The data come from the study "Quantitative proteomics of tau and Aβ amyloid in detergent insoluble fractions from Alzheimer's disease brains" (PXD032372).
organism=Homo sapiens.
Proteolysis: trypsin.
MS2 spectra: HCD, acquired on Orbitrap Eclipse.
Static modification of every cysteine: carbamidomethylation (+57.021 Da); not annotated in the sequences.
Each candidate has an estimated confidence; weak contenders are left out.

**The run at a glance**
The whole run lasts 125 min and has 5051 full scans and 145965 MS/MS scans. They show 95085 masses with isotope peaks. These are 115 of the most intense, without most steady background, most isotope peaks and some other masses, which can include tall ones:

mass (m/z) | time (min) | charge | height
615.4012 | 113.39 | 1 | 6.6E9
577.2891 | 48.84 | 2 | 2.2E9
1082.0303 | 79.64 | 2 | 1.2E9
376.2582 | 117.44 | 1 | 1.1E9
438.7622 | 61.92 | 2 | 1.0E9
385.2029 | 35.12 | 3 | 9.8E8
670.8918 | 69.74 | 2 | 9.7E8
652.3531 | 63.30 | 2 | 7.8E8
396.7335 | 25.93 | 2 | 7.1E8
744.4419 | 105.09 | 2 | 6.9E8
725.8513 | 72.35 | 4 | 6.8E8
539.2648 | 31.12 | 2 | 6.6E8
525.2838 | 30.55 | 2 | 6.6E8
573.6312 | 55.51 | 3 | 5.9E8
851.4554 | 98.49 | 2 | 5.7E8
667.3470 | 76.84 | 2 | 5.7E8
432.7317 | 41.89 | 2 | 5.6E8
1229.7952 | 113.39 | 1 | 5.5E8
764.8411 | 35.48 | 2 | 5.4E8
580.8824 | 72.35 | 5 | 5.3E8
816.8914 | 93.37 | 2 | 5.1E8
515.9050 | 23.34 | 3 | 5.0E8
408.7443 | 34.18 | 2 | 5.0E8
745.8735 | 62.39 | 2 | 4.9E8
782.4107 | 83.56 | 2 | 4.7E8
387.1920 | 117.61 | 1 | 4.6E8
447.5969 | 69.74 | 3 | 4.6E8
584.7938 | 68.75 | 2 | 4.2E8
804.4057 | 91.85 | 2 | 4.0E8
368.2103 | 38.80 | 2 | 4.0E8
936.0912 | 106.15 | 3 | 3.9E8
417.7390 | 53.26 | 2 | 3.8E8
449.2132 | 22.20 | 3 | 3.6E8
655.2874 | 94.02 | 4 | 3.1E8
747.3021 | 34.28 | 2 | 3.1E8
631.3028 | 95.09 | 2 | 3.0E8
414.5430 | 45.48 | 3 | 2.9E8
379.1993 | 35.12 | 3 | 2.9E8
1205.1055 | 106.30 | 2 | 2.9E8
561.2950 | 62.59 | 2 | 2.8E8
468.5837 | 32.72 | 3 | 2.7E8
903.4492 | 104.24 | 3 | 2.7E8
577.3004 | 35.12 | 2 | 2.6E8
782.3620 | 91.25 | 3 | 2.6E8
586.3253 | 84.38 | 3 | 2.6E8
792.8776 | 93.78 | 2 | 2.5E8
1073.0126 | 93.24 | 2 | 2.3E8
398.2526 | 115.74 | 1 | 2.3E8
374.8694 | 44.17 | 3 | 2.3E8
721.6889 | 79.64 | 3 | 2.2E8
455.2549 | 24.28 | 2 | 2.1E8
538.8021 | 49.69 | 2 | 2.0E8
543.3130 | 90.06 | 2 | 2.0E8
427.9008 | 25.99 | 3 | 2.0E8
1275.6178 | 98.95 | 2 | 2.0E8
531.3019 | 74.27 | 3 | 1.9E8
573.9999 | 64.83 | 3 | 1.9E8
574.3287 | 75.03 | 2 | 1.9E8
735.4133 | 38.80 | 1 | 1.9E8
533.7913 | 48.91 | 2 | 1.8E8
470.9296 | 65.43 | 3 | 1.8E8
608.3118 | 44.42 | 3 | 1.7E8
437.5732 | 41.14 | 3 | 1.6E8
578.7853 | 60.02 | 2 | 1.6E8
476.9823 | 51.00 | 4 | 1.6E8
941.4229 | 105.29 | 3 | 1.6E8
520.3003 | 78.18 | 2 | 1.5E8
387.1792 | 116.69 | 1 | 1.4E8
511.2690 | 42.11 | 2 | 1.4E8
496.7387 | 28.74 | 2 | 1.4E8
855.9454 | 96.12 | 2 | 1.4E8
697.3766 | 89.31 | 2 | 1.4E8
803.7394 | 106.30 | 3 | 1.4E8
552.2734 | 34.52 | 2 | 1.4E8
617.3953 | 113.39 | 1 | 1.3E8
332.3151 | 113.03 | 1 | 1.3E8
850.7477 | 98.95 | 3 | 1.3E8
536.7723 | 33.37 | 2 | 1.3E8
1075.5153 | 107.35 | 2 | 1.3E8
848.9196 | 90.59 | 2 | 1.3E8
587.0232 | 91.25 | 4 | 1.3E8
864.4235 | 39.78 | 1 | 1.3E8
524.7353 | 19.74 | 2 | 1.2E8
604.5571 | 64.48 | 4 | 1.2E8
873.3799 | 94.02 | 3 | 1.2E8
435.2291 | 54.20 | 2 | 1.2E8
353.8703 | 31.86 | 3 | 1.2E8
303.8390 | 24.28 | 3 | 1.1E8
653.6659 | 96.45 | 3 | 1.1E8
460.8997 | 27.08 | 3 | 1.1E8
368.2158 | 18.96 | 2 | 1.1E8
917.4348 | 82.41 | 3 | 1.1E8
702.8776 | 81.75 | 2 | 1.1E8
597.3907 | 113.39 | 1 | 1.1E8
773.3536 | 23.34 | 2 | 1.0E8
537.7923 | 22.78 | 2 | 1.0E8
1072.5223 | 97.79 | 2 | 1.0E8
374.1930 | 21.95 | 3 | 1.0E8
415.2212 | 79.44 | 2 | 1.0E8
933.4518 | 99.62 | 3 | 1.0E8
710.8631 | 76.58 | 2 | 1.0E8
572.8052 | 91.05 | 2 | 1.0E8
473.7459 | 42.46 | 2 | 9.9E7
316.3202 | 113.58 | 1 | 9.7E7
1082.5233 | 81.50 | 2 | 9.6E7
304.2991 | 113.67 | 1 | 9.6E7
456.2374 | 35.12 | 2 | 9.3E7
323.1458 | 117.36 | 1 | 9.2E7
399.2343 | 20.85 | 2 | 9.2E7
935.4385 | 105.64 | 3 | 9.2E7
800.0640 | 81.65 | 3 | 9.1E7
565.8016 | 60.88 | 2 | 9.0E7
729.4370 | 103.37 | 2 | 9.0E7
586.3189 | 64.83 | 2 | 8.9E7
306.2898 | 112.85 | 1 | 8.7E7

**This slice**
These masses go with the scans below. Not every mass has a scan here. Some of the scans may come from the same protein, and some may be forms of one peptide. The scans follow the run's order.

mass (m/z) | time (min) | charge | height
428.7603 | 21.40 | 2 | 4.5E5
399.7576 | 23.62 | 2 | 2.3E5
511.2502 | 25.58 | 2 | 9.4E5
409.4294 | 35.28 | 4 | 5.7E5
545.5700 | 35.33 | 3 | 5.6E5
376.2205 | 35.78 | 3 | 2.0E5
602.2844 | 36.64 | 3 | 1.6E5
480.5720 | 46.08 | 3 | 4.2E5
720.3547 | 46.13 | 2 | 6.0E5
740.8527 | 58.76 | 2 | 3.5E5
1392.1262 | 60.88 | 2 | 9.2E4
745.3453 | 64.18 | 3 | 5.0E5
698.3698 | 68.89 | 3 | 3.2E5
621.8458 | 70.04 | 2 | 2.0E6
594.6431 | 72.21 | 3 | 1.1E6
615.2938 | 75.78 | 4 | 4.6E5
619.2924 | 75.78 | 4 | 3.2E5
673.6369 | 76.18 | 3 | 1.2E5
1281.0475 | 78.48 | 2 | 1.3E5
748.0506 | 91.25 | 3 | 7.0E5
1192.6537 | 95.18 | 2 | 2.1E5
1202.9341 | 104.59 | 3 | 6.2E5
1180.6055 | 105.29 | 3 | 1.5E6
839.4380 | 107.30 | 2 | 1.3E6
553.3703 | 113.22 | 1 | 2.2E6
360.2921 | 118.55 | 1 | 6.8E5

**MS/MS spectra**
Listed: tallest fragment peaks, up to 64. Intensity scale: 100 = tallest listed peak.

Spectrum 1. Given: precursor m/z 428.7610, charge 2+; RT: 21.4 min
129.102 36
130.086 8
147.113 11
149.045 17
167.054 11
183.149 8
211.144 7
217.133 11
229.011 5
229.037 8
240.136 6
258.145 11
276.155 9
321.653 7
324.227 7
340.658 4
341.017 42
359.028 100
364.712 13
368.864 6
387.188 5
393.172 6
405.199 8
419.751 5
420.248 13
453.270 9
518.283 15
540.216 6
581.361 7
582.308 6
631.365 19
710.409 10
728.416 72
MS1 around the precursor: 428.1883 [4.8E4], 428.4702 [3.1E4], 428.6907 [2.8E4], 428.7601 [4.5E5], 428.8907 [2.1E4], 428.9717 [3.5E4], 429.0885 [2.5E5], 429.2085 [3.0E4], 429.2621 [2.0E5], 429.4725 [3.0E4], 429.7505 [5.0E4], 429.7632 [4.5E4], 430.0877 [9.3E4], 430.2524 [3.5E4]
Assignments: 728.416 is y6, 129.102 is y1-H2O, 631.365 is y5, 518.283 is y4, 364.712 is y6²⁺, 420.248 is p-NH3²⁺, 258.145 is y2-H2O, 147.113 is y1, 710.409 is b6, 276.155 is y2, 453.270 is int(PLLE), 405.199 is y3, 183.149 is int(PL-CO), 130.086 is y1-NH3, 581.361 is b5, 324.227 is int(PLL), 211.144 is int(PL), 419.751 is p-H2O²⁺, 387.188 is y3-H2O
Candidate: KPLLEEK - 99%
From: Protein piccolo (PCLO, Q9Y6V0)

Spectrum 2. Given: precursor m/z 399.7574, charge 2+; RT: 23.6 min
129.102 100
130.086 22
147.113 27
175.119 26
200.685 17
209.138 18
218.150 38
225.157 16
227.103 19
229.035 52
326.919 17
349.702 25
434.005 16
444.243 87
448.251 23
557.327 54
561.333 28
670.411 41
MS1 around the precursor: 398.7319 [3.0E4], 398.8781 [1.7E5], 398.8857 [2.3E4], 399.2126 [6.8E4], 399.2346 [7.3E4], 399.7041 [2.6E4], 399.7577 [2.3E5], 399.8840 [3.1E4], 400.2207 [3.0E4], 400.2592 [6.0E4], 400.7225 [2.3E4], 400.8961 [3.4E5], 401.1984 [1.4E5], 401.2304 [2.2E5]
Assignments: 129.102 is y1-H2O, 444.243 is y4, 557.327 is y5, 670.411 is y6, 218.150 is y2, 147.113 is y1, 130.086 is y1-NH3, 227.103 is int(PE), 225.157 is b2-NH3
Candidate: KLLPEAK - 99%
From: Protein piccolo (PCLO, Q9Y6V0)

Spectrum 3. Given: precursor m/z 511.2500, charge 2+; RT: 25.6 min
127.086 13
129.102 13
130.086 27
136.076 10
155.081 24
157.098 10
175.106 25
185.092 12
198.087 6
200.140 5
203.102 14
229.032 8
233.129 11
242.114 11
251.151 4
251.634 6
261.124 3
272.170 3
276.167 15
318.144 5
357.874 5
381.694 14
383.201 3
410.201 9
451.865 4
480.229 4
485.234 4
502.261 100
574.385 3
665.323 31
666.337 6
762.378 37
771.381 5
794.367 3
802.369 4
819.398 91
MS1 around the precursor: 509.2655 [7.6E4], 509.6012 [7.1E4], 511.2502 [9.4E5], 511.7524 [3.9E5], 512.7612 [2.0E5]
Assignments: 502.261 is y4, 819.398 is y7, 762.378 is y6, 665.323 is y5, 175.106 is a2, 155.081 is int(GP), 276.167 is y2, 203.102 is b2, 381.694 is y6²⁺, 127.086 is int(GP-CO), 185.092 is b2-H2O, 242.114 is b3-H2O, 233.129 is int(PY-CO), 136.076 is imm. Y, 410.201 is y7²⁺, 251.634 is y4²⁺, 318.144 is int(GPY), 802.369 is y7-NH3, 485.234 is y4-NH3, 261.124 is int(PY)
Candidate: TTGPYPETR - 99%
From: Protein piccolo (PCLO, Q9Y6V0)

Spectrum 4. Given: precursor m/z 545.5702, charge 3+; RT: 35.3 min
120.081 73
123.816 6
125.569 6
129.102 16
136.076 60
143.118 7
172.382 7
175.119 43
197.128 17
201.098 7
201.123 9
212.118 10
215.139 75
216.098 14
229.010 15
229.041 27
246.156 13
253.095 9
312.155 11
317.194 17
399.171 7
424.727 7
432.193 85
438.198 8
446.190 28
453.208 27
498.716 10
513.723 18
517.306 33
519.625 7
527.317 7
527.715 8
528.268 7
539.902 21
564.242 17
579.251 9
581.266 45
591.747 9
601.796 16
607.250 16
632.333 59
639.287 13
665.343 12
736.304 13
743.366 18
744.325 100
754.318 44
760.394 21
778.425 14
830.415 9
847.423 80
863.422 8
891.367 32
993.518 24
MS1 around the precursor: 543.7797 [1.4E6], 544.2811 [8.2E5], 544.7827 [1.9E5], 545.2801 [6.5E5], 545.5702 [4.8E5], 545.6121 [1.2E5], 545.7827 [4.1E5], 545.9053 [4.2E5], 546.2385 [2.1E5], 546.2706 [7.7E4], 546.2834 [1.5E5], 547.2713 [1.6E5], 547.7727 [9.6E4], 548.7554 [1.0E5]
Assignments: 744.325 is y5, 432.193 is y6-H2O²⁺, 120.081 is imm. F, 136.076 is imm. Y, 581.266 is y4, 754.318 is b6, 175.119 is y1, 891.367 is b7, 446.190 is b7²⁺, 453.208 is y3, 539.902 is p-NH3³⁺, 564.242 is y4-NH3, 639.287 is b5, 736.304 is b6-H2O, 498.716 is y7²⁺, 253.095 is int(DH), 591.747 is b9²⁺, 527.715 is b8²⁺
Candidate: FGYRDDHYQYDR - 99%
From: Protein piccolo (PCLO, Q9Y6V0)

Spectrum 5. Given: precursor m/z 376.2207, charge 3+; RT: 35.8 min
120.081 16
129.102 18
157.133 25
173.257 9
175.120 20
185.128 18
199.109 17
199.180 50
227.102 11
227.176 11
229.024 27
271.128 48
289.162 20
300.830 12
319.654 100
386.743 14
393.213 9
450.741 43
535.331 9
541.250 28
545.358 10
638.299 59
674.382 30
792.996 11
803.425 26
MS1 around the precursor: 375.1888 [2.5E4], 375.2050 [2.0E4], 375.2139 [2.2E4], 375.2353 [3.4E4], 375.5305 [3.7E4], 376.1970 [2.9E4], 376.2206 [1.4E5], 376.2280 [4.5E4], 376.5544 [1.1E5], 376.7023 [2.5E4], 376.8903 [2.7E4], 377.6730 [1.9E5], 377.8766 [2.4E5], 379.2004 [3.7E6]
Assignments: 199.180 is a2, 450.741 is y7²⁺, 674.382 is y5, 803.425 is y6, 175.120 is y1, 300.830 is y7³⁺, 227.176 is b2, 393.213 is y6-H2O²⁺
Candidate: LIPEEEKIR - 99%
From: Protein piccolo (PCLO, Q9Y6V0)

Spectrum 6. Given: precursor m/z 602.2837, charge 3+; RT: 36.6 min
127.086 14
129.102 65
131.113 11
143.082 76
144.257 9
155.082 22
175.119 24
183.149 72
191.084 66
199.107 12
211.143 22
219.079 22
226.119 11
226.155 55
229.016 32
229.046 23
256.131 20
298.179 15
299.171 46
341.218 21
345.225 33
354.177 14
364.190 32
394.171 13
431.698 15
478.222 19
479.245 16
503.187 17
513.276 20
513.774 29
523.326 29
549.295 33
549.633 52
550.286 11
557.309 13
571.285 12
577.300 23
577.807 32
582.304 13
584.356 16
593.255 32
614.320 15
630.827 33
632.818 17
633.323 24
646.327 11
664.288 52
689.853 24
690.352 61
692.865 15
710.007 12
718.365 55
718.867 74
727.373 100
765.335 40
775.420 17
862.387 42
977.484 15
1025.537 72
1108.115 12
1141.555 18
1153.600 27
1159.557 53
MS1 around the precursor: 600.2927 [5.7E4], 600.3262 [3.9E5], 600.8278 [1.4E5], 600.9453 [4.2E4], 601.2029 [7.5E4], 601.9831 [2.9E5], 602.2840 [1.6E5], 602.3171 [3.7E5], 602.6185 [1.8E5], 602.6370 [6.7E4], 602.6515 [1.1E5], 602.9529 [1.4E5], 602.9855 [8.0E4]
Assignments: 191.084 is a2, 1159.557 is y11, 664.288 is y6, 862.387 is y8, 765.335 is y7, 593.255 is y5, 523.326 is int(PKPLS), 175.119 is y1, 219.079 is b2, 478.222 is y4, 1141.555 is b11, 431.698 is y8²⁺, 571.285 is b11²⁺
Candidate: SMSDPKPLSPTADESSR - 99%
From: Protein piccolo (PCLO, Q9Y6V0)

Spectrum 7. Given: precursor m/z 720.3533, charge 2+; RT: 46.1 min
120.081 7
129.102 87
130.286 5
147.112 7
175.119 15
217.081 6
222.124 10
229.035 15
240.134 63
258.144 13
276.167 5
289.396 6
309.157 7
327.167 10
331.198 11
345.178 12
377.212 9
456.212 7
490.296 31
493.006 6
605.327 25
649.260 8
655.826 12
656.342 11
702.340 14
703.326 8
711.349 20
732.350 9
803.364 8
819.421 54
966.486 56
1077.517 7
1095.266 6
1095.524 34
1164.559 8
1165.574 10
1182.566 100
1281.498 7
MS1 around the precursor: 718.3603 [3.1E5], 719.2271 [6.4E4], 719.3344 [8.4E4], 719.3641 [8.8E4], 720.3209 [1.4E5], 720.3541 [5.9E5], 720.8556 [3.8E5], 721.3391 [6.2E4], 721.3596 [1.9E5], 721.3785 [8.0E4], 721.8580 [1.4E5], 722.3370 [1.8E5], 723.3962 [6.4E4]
Assignments: 1182.566 is y10, 240.134 is b2-H2O, 966.486 is y8, 819.421 is y7, 1095.524 is y9, 490.296 is y4, 605.327 is y5, 711.349 is p-H2O²⁺, 175.119 is y1, 702.340 is b6-H2O, 258.144 is b2, 345.178 is b3, 655.826 is y11²⁺, 327.167 is b3-H2O, 377.212 is y3, 1164.559 is b10, 703.326 is b6-NH3, 456.212 is b4-H2O, 120.081 is imm. F, 1077.517 is y9-H2O, 217.081 is int(SE), 276.167 is y2
Candidate: EKSEFVDDITTR - 99%
From: Protein piccolo (PCLO, Q9Y6V0)

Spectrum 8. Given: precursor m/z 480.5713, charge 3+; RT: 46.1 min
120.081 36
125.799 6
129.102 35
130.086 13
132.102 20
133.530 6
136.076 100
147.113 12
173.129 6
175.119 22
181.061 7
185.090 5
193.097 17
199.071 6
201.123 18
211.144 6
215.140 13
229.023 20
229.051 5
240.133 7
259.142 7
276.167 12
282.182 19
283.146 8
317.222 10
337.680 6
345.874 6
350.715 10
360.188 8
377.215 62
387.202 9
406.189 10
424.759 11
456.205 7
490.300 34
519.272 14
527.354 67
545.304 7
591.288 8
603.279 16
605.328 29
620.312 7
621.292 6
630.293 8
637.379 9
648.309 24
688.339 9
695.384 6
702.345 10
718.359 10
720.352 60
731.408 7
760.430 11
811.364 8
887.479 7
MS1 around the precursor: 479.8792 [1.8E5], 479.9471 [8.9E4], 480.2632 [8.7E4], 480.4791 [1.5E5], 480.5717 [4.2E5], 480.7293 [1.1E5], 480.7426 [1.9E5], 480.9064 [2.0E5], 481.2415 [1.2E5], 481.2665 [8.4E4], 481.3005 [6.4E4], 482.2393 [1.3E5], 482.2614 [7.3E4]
The same neutral mass as scan 7, at another charge and at about the same time. Recurring here: scan 7's y1, y2, y3, y4 and y5.
Assignments: 377.215 is y3, 720.352 is b6, 120.081 is imm. F, 490.300 is y4, 605.328 is y5, 175.119 is y1, 603.279 is b5-H2O, 276.167 is y2, 702.345 is b6-H2O, 360.188 is y3-NH3, 259.142 is y2-NH3, 456.205 is b4-H2O, 240.133 is b2-H2O, 621.292 is b5
Candidate: EKSEFVDDITTR - 99%
From: Protein piccolo (PCLO, Q9Y6V0)

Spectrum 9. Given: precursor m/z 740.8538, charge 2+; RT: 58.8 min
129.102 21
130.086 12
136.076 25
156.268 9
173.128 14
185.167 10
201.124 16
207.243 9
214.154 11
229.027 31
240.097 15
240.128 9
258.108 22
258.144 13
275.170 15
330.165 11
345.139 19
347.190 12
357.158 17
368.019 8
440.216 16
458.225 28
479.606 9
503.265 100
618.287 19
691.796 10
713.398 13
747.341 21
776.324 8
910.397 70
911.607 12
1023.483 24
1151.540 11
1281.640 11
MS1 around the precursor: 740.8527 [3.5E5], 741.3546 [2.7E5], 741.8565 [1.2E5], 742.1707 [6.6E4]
Assignments: 503.265 is y4, 910.397 is y7, 458.225 is b4, 136.076 is imm. Y, 1023.483 is y8, 258.108 is int(EQ), 129.102 is y1-H2O, 747.341 is y6, 345.139 is int(SEQ), 618.287 is y5, 357.158 is int(PMQ), 201.124 is b2, 440.216 is b4-H2O, 275.170 is y2, 240.097 is int(EQ-H2O), 173.128 is a2, 258.144 is y2-NH3, 130.086 is y1-NH3, 1151.540 is y9, 330.165 is b3
Candidate: LSEQIYEDPMQK - 99%
From: Protein piccolo (PCLO, Q9Y6V0)

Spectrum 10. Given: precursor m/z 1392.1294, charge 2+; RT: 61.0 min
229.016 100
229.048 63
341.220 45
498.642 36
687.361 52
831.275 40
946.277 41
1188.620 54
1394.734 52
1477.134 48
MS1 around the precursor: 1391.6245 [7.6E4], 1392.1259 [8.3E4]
Assignments: 1188.620 is y11, 687.361 is y7, 341.220 is y3
Candidate: GGSLGCQTEADSDTQSPQYLSATSPPK with an M+1 precursor - 60%
From: Protein piccolo (PCLO, Q9Y6V0), if the peptide is right

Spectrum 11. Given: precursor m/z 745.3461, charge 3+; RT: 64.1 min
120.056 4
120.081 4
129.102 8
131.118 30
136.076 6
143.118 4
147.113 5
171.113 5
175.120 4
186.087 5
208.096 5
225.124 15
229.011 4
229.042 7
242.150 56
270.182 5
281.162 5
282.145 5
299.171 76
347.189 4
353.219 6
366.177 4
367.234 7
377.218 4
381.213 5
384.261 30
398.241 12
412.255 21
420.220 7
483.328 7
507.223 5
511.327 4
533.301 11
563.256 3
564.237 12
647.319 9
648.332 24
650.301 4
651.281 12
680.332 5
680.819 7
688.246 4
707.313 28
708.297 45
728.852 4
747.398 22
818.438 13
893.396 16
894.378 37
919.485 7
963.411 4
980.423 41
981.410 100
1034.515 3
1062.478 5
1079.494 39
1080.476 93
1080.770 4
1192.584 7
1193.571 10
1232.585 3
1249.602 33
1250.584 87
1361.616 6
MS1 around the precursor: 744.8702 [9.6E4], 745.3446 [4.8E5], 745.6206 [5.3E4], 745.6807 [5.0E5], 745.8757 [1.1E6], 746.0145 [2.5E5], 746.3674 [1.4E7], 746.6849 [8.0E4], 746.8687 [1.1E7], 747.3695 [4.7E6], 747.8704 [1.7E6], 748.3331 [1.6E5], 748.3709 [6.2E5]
Assignments: 648.332 is y6, 747.398 is y7, 818.438 is y8, 533.301 is y5, 1192.584 is y12, 420.220 is y4, 919.485 is y9, 136.076 is imm. Y, 120.081 is imm. F, 175.120 is y1, 1034.515 is y10
Candidate: SKNAFDYSEGTDTAVDLTSGR - 90%
From: Protein piccolo (PCLO, Q9Y6V0)
Probable second peptide in the scan: LQGIVSWGSGCAQK [z=2] - 147.113 is y1, 242.150 is b2, 299.171 is b3, 412.255 is b4, 511.327 is b5, 707.313 is y7, 893.396 is y8, 980.423 is y9, 1079.494 is y10, 1249.602 is y12

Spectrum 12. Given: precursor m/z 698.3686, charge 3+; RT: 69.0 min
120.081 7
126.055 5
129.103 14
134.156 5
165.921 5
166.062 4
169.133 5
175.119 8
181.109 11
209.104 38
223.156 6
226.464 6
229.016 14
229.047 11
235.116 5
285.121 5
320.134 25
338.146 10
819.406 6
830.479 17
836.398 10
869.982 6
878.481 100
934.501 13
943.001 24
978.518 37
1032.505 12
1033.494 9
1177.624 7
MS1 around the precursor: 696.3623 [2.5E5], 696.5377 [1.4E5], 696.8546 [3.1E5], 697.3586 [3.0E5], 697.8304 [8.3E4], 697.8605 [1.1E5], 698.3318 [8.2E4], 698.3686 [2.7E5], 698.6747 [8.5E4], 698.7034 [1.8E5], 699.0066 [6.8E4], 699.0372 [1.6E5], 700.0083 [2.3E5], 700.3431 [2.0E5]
Assignments: 878.481 is y15²⁺, 209.104 is b2, 978.518 is y17²⁺, 320.134 is b3-H2O, 943.001 is y16²⁺, 181.109 is a2, 338.146 is b3, 175.119 is y1, 120.081 is imm. F, 819.406 is b14²⁺
Candidate: HAEPPYRIPSDQVFPIAR - 90%
From: Protein piccolo (PCLO, Q9Y6V0)

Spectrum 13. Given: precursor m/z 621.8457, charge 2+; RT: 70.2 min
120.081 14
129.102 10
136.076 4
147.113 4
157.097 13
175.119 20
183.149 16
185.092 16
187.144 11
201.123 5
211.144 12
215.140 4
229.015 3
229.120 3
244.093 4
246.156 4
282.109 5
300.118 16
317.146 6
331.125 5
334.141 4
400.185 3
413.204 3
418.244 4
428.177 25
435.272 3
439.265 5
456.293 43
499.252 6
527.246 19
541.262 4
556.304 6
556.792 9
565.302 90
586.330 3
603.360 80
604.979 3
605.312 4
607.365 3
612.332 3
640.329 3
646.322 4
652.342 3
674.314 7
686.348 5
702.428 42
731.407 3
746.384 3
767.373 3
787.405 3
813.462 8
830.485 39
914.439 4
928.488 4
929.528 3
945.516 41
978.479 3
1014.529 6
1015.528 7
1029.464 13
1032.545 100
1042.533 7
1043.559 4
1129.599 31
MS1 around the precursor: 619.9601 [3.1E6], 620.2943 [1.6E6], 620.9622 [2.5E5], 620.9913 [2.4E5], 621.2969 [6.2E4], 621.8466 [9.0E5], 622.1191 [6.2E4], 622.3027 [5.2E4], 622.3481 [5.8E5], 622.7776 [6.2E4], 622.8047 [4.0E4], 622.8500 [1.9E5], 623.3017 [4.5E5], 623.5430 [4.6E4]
Assignments: 1032.545 is y9, 565.302 is y10²⁺, 603.360 is y5, 456.293 is y4, 702.428 is y6, 945.516 is y8, 830.485 is y7, 1129.599 is y10, 428.177 is int(PSDQ), 175.119 is y1, 527.246 is int(PSDQV), 183.149 is a2, 185.092 is int(PS), 300.118 is int(PSD), 120.081 is imm. F, 157.097 is int(PS-CO), 211.144 is b2, 556.792 is y10-NH3²⁺, 813.462 is y7-NH3, 674.314 is int(PSDQVF), 1015.528 is y9-NH3, 1014.529 is y9-H2O, 331.125 is int(SDQ), 439.265 is y4-NH3, 282.109 is int(PSD-H2O), 244.093 is int(DQ), 246.156 is y2, 928.488 is y8-NH3, 541.262 is b5, 586.330 is y5-NH3, 413.204 is b4, 640.329 is b6, 612.332 is a6, 787.405 is b7
Candidate: IPSDQVFPIAR - 99%
From: Protein piccolo (PCLO, Q9Y6V0)

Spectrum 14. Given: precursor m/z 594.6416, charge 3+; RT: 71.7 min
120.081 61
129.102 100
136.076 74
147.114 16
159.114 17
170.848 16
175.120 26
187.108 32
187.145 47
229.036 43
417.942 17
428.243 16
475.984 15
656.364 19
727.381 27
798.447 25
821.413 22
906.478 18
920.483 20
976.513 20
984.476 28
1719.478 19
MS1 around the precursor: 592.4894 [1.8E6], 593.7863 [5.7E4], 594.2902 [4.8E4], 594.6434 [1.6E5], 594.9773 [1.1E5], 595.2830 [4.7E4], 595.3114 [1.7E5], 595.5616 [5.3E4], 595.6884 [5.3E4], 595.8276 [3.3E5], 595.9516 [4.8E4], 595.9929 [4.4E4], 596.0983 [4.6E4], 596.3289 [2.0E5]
Assignments: 136.076 is imm. Y, 984.476 is y7, 175.120 is y1, 798.447 is b8, 821.413 is y6, 920.483 is y7-CH4SO, 656.364 is b6
Candidate: KLLDADAAYEELM[Oxidation]KR - 90%
From: Protein piccolo (PCLO, Q9Y6V0)

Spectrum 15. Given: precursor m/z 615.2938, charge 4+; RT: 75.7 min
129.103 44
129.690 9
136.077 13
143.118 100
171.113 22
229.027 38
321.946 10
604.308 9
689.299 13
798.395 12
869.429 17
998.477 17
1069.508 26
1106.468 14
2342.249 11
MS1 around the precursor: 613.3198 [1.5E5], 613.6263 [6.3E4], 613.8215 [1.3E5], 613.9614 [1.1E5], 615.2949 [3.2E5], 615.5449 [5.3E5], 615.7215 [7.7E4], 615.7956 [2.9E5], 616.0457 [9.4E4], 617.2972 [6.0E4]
Assignments: 143.118 is a2, 129.103 is y1-H2O, 1069.508 is y9, 171.113 is b2, 869.429 is y7, 998.477 is y8, 136.077 is imm. Y, 798.395 is y6, 604.308 is y4
Candidate: GIGGMKPSMSDTNLAEAGHFFYK - 90%
From: Protein piccolo (PCLO, Q9Y6V0)

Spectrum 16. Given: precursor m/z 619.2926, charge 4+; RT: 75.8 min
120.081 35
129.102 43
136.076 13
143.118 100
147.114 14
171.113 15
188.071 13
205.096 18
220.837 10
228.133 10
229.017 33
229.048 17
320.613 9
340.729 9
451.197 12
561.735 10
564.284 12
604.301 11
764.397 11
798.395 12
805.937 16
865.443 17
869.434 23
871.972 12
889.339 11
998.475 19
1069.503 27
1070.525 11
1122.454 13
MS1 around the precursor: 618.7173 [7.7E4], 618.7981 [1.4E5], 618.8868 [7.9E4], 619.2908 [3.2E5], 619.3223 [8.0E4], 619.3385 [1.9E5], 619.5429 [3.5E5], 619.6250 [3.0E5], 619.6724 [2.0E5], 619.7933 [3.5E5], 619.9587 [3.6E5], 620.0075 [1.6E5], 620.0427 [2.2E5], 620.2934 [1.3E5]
Assignments: 143.118 is a2, 129.102 is y1-H2O, 120.081 is imm. F, 1069.503 is y9, 869.434 is y7, 998.475 is y8, 171.113 is b2, 147.114 is y1, 136.076 is imm. Y, 798.395 is y6, 604.301 is y4, 228.133 is b3
Candidate: GIGGMKPSM[Oxidation]SDTNLAEAGHFFYK - 50% or GIGGM[Oxidation]KPSMSDTNLAEAGHFFYK - 40%
From: Protein piccolo (PCLO, Q9Y6V0)

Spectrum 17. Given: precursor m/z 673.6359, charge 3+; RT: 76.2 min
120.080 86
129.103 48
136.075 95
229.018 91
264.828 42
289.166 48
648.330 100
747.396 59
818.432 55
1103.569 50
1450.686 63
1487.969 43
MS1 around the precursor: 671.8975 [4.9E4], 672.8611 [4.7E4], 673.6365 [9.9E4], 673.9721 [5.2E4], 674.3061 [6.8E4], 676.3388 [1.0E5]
Relative to scan 11, the neutral mass is about 215.13 Da lighter. The peaks in common include that scan's y6, y7 and y8.
Assignments: 648.330 is y6, 136.075 is imm. Y, 120.080 is imm. F, 747.396 is y7, 818.432 is y8
Candidate: NAFDYSEGTDTAVDLTSGR - 60%
From: Protein piccolo (PCLO, Q9Y6V0), if the peptide is right

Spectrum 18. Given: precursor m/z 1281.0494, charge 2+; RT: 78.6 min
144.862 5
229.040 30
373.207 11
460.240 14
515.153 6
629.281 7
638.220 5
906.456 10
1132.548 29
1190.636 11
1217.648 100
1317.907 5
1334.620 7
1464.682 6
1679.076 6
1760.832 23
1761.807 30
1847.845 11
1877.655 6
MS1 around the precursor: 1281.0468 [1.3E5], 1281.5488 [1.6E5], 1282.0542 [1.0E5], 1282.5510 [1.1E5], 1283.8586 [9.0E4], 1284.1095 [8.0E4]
Assignments: 1132.548 is y10, 1760.832 is y16, 460.240 is y4, 1847.845 is y17, 373.207 is y3, 906.456 is y8, 1334.620 is y12, 629.281 is int(PSIESD)
Candidate: SSCSEYSPSIESDPEGFEISPEK - 90%
From: Protein piccolo (PCLO, Q9Y6V0)

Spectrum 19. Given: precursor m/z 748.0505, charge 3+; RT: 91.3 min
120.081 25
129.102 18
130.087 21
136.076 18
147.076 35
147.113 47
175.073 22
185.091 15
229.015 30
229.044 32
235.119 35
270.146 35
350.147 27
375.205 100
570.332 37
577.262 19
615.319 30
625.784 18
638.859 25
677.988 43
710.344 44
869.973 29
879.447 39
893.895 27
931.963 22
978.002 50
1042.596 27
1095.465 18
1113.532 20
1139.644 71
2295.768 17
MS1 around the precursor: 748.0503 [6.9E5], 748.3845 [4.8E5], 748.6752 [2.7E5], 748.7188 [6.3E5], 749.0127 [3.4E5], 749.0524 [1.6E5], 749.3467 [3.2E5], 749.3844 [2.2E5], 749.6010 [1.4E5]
Assignments: 375.205 is y3, 1139.644 is y11, 978.002 is y18²⁺, 147.113 is y1, 570.332 is y11²⁺, 235.119 is int(HP), 147.076 is a2, 270.146 is b3-H2O, 869.973 is y16²⁺, 350.147 is int(DHP), 1042.596 is y10, 638.859 is y12²⁺, 120.081 is imm. F, 175.073 is b2, 130.087 is y1-NH3, 129.102 is y1-H2O, 185.091 is int(PS)
Candidate: SSLSETVFDHPPSSVIALPMK - 90%
From: Protein piccolo (PCLO, Q9Y6V0)

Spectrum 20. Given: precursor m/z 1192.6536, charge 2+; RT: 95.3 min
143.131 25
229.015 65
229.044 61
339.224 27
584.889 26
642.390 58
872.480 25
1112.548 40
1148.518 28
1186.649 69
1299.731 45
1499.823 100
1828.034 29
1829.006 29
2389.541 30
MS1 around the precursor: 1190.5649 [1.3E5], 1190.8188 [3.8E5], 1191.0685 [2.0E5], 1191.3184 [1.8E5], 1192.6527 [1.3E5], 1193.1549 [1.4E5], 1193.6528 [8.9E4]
Assignments: 1499.823 is y14, 1186.649 is y11, 642.390 is y6, 1299.731 is y12, 872.480 is y8
Candidate: VSSIAVQTVAEISVQTEPVGTIR - 60%
From: Protein piccolo (PCLO, Q9Y6V0), if the peptide is right

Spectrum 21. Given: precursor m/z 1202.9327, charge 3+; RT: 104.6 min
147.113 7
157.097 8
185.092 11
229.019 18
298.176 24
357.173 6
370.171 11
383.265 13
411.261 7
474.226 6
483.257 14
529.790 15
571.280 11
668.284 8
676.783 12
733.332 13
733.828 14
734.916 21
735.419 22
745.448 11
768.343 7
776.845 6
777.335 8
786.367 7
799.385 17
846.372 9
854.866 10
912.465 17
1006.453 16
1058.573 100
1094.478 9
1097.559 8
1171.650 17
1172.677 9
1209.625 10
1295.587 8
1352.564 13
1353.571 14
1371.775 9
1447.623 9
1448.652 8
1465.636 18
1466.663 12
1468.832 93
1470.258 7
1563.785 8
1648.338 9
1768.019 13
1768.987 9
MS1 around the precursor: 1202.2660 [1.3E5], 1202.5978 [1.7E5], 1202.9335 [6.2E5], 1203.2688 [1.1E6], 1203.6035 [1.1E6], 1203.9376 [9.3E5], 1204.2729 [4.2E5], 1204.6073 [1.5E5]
Assignments: 1058.573 is y9, 1468.832 is y13, 298.176 is int(IPS), 735.419 is y13²⁺ 13C, 734.916 is y13²⁺, 1465.636 is b15, 1171.650 is y10, 1006.453 is b10, 529.790 is y9²⁺, 1353.571 is b14 13C, 483.257 is b5, 1352.564 is b14, 745.448 is y6, 185.092 is b2, 370.171 is b4, 1447.623 is b15-H2O, 1371.775 is y12, 668.284 is b7-NH3, 157.097 is a2, 411.261 is int(IPSL), 768.343 is b8-H2O, 147.113 is y1, 786.367 is b8
Candidate: SPQGLSDTGYSSDGISSSLGEIPSLIPTDEKDILK - 90%
From: Protein piccolo (PCLO, Q9Y6V0)

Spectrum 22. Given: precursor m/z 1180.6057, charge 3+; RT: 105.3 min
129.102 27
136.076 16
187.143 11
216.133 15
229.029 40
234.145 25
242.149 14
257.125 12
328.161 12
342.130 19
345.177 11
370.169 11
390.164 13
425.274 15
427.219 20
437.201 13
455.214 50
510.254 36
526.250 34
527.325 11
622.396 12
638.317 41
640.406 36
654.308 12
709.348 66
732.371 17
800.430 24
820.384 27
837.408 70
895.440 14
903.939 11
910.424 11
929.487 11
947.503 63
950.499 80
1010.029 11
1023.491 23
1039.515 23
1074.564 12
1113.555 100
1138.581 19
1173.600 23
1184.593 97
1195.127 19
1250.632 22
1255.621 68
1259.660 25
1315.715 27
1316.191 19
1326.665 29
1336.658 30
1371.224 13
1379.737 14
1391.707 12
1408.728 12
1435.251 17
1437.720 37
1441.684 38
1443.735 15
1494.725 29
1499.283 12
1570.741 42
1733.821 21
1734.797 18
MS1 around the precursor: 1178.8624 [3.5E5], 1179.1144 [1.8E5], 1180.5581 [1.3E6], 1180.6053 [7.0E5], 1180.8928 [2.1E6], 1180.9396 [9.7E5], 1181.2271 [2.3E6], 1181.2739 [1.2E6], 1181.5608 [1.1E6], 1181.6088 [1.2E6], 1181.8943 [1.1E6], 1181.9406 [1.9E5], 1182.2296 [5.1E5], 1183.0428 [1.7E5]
Assignments: 455.214 is b4, 526.250 is b5, 129.102 is y1-H2O, 1315.715 is y21²⁺, 1039.515 is y8, 1023.491 is b9, 1250.632 is y20-NH3²⁺, 427.219 is a4, 342.130 is b3, 1195.127 is y19²⁺, 1138.581 is y18²⁺, 1435.251 is y23-NH3²⁺, 1443.735 is y23²⁺, 1379.737 is y22²⁺, 1371.224 is y22-NH3²⁺, 437.201 is b4-H2O, 1391.707 is y11-NH3, 1408.728 is y11, 328.161 is int(AQQ), 654.308 is b6, 1499.283 is y24-NH3²⁺, 910.424 is b8, 1010.029 is y16²⁺
Candidate: [Gln->pyro-Glu]-QETLAQQQLQLEQIQQLQQQLHQQLEEQK - 90%
From: Protein piccolo (PCLO, Q9Y6V0)
Probable second peptide in the scan: KSPLTICFPEYTGPNTYEDAAAYIQAQFESK [z=3] - 216.133 is b2, 234.145 is y2, 510.254 is y4, 638.317 is y5, 640.406 is b6, 709.348 is y6, 800.430 is b7, 837.408 is y7, 947.503 is b8, 950.499 is y8, 1113.555 is y9, 1173.600 is b10, 1184.593 is y10, 1255.621 is y11, 1326.665 is y12, 1336.658 is b11, 1441.684 is y13, 1494.725 is b13, 1570.741 is y14

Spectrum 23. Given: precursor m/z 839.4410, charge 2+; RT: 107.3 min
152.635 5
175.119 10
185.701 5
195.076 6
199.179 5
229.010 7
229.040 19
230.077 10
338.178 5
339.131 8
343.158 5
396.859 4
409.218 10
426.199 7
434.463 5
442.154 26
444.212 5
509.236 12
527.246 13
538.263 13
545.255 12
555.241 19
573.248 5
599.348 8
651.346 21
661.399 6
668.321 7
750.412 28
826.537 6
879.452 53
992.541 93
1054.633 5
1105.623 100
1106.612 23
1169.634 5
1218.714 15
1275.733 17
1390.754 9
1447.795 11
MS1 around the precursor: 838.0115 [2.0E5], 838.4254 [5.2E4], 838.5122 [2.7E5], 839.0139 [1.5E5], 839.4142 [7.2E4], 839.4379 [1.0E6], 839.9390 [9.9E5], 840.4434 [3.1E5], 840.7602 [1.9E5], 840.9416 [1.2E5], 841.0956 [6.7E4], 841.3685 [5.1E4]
Assignments: 1105.623 is y9, 992.541 is y8, 879.452 is y7, 750.412 is y6, 442.154 is b5-H2O, 651.346 is y5, 555.241 is b6-H2O, 1275.733 is y11, 1218.714 is y10, 538.263 is y4, 545.255 is a6, 1447.795 is y13, 230.077 is int(GN[Deamidated]G), 175.119 is y1, 409.218 is y3, 1390.754 is y12, 668.321 is b7-H2O, 343.158 is int(GN[Deamidated]GI), 573.248 is b6, 338.178 is y2
Candidate: ETGN[Deamidated]GIILEVLEAYR - 98%
From: Protein piccolo (PCLO, Q9Y6V0)

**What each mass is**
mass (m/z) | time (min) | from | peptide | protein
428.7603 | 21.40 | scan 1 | KPLLEEK | PCLO
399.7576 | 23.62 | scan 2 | KLLPEAK | PCLO
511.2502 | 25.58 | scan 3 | TTGPYPETR | PCLO
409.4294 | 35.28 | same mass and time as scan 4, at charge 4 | FGYRDDHYQYDR | PCLO
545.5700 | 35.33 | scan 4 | FGYRDDHYQYDR | PCLO
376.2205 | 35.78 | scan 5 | LIPEEEKIR | PCLO
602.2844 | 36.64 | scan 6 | SMSDPKPLSPTADESSR | PCLO
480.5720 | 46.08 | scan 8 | EKSEFVDDITTR | PCLO
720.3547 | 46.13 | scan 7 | EKSEFVDDITTR | PCLO
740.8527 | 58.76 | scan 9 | LSEQIYEDPMQK | PCLO
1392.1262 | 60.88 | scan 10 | GGSLGCQTEADSDTQSPQYLSATSPPK with an M+1 precursor (uncertain) | PCLO, if the peptide is right
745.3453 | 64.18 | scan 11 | SKNAFDYSEGTDTAVDLTSGR | PCLO
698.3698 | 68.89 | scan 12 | HAEPPYRIPSDQVFPIAR | PCLO
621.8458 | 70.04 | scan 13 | IPSDQVFPIAR | PCLO
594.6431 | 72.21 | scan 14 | KLLDADAAYEELM[Oxidation]KR | PCLO
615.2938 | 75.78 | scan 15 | GIGGMKPSMSDTNLAEAGHFFYK | PCLO
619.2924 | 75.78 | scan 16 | GIGGMKPSM[Oxidation]SDTNLAEAGHFFYK (site uncertain) | PCLO
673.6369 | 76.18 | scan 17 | NAFDYSEGTDTAVDLTSGR (uncertain) | PCLO, if the peptide is right
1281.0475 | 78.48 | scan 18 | SSCSEYSPSIESDPEGFEISPEK | PCLO
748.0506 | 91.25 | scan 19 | SSLSETVFDHPPSSVIALPMK | PCLO
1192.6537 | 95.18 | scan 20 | VSSIAVQTVAEISVQTEPVGTIR (uncertain) | PCLO, if the peptide is right
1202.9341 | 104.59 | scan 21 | SPQGLSDTGYSSDGISSSLGEIPSLIPTDEKDILK | PCLO
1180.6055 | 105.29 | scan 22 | [Gln->pyro-Glu]-QETLAQQQLQLEQIQQLQQQLHQQLEEQK | PCLO
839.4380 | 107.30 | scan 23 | ETGN[Deamidated]GIILEVLEAYR | PCLO
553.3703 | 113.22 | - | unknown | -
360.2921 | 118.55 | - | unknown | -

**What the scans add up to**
- Scans 1, 2, 3, 4, 5, 6, 7, 8, 9, 11, 12, 13, 14, 15, 16, 18, 19, 21, 22 and 23: 18 peptides of Protein piccolo (PCLO, Q9Y6V0). These scans cover residues 1220-1228, 1233-1239, 1247-1253, 1356-1390, 1495-1506, 1854-1876, 1995-2006, 2057-2071, 2307-2321, 2333-2353, 2831-2848, 2967-2978, 2986-3029, 3042-3050, 3283-3311 and 3678-3694 of its 5142 residues. Scans 10, 17 and 20 may belong here too.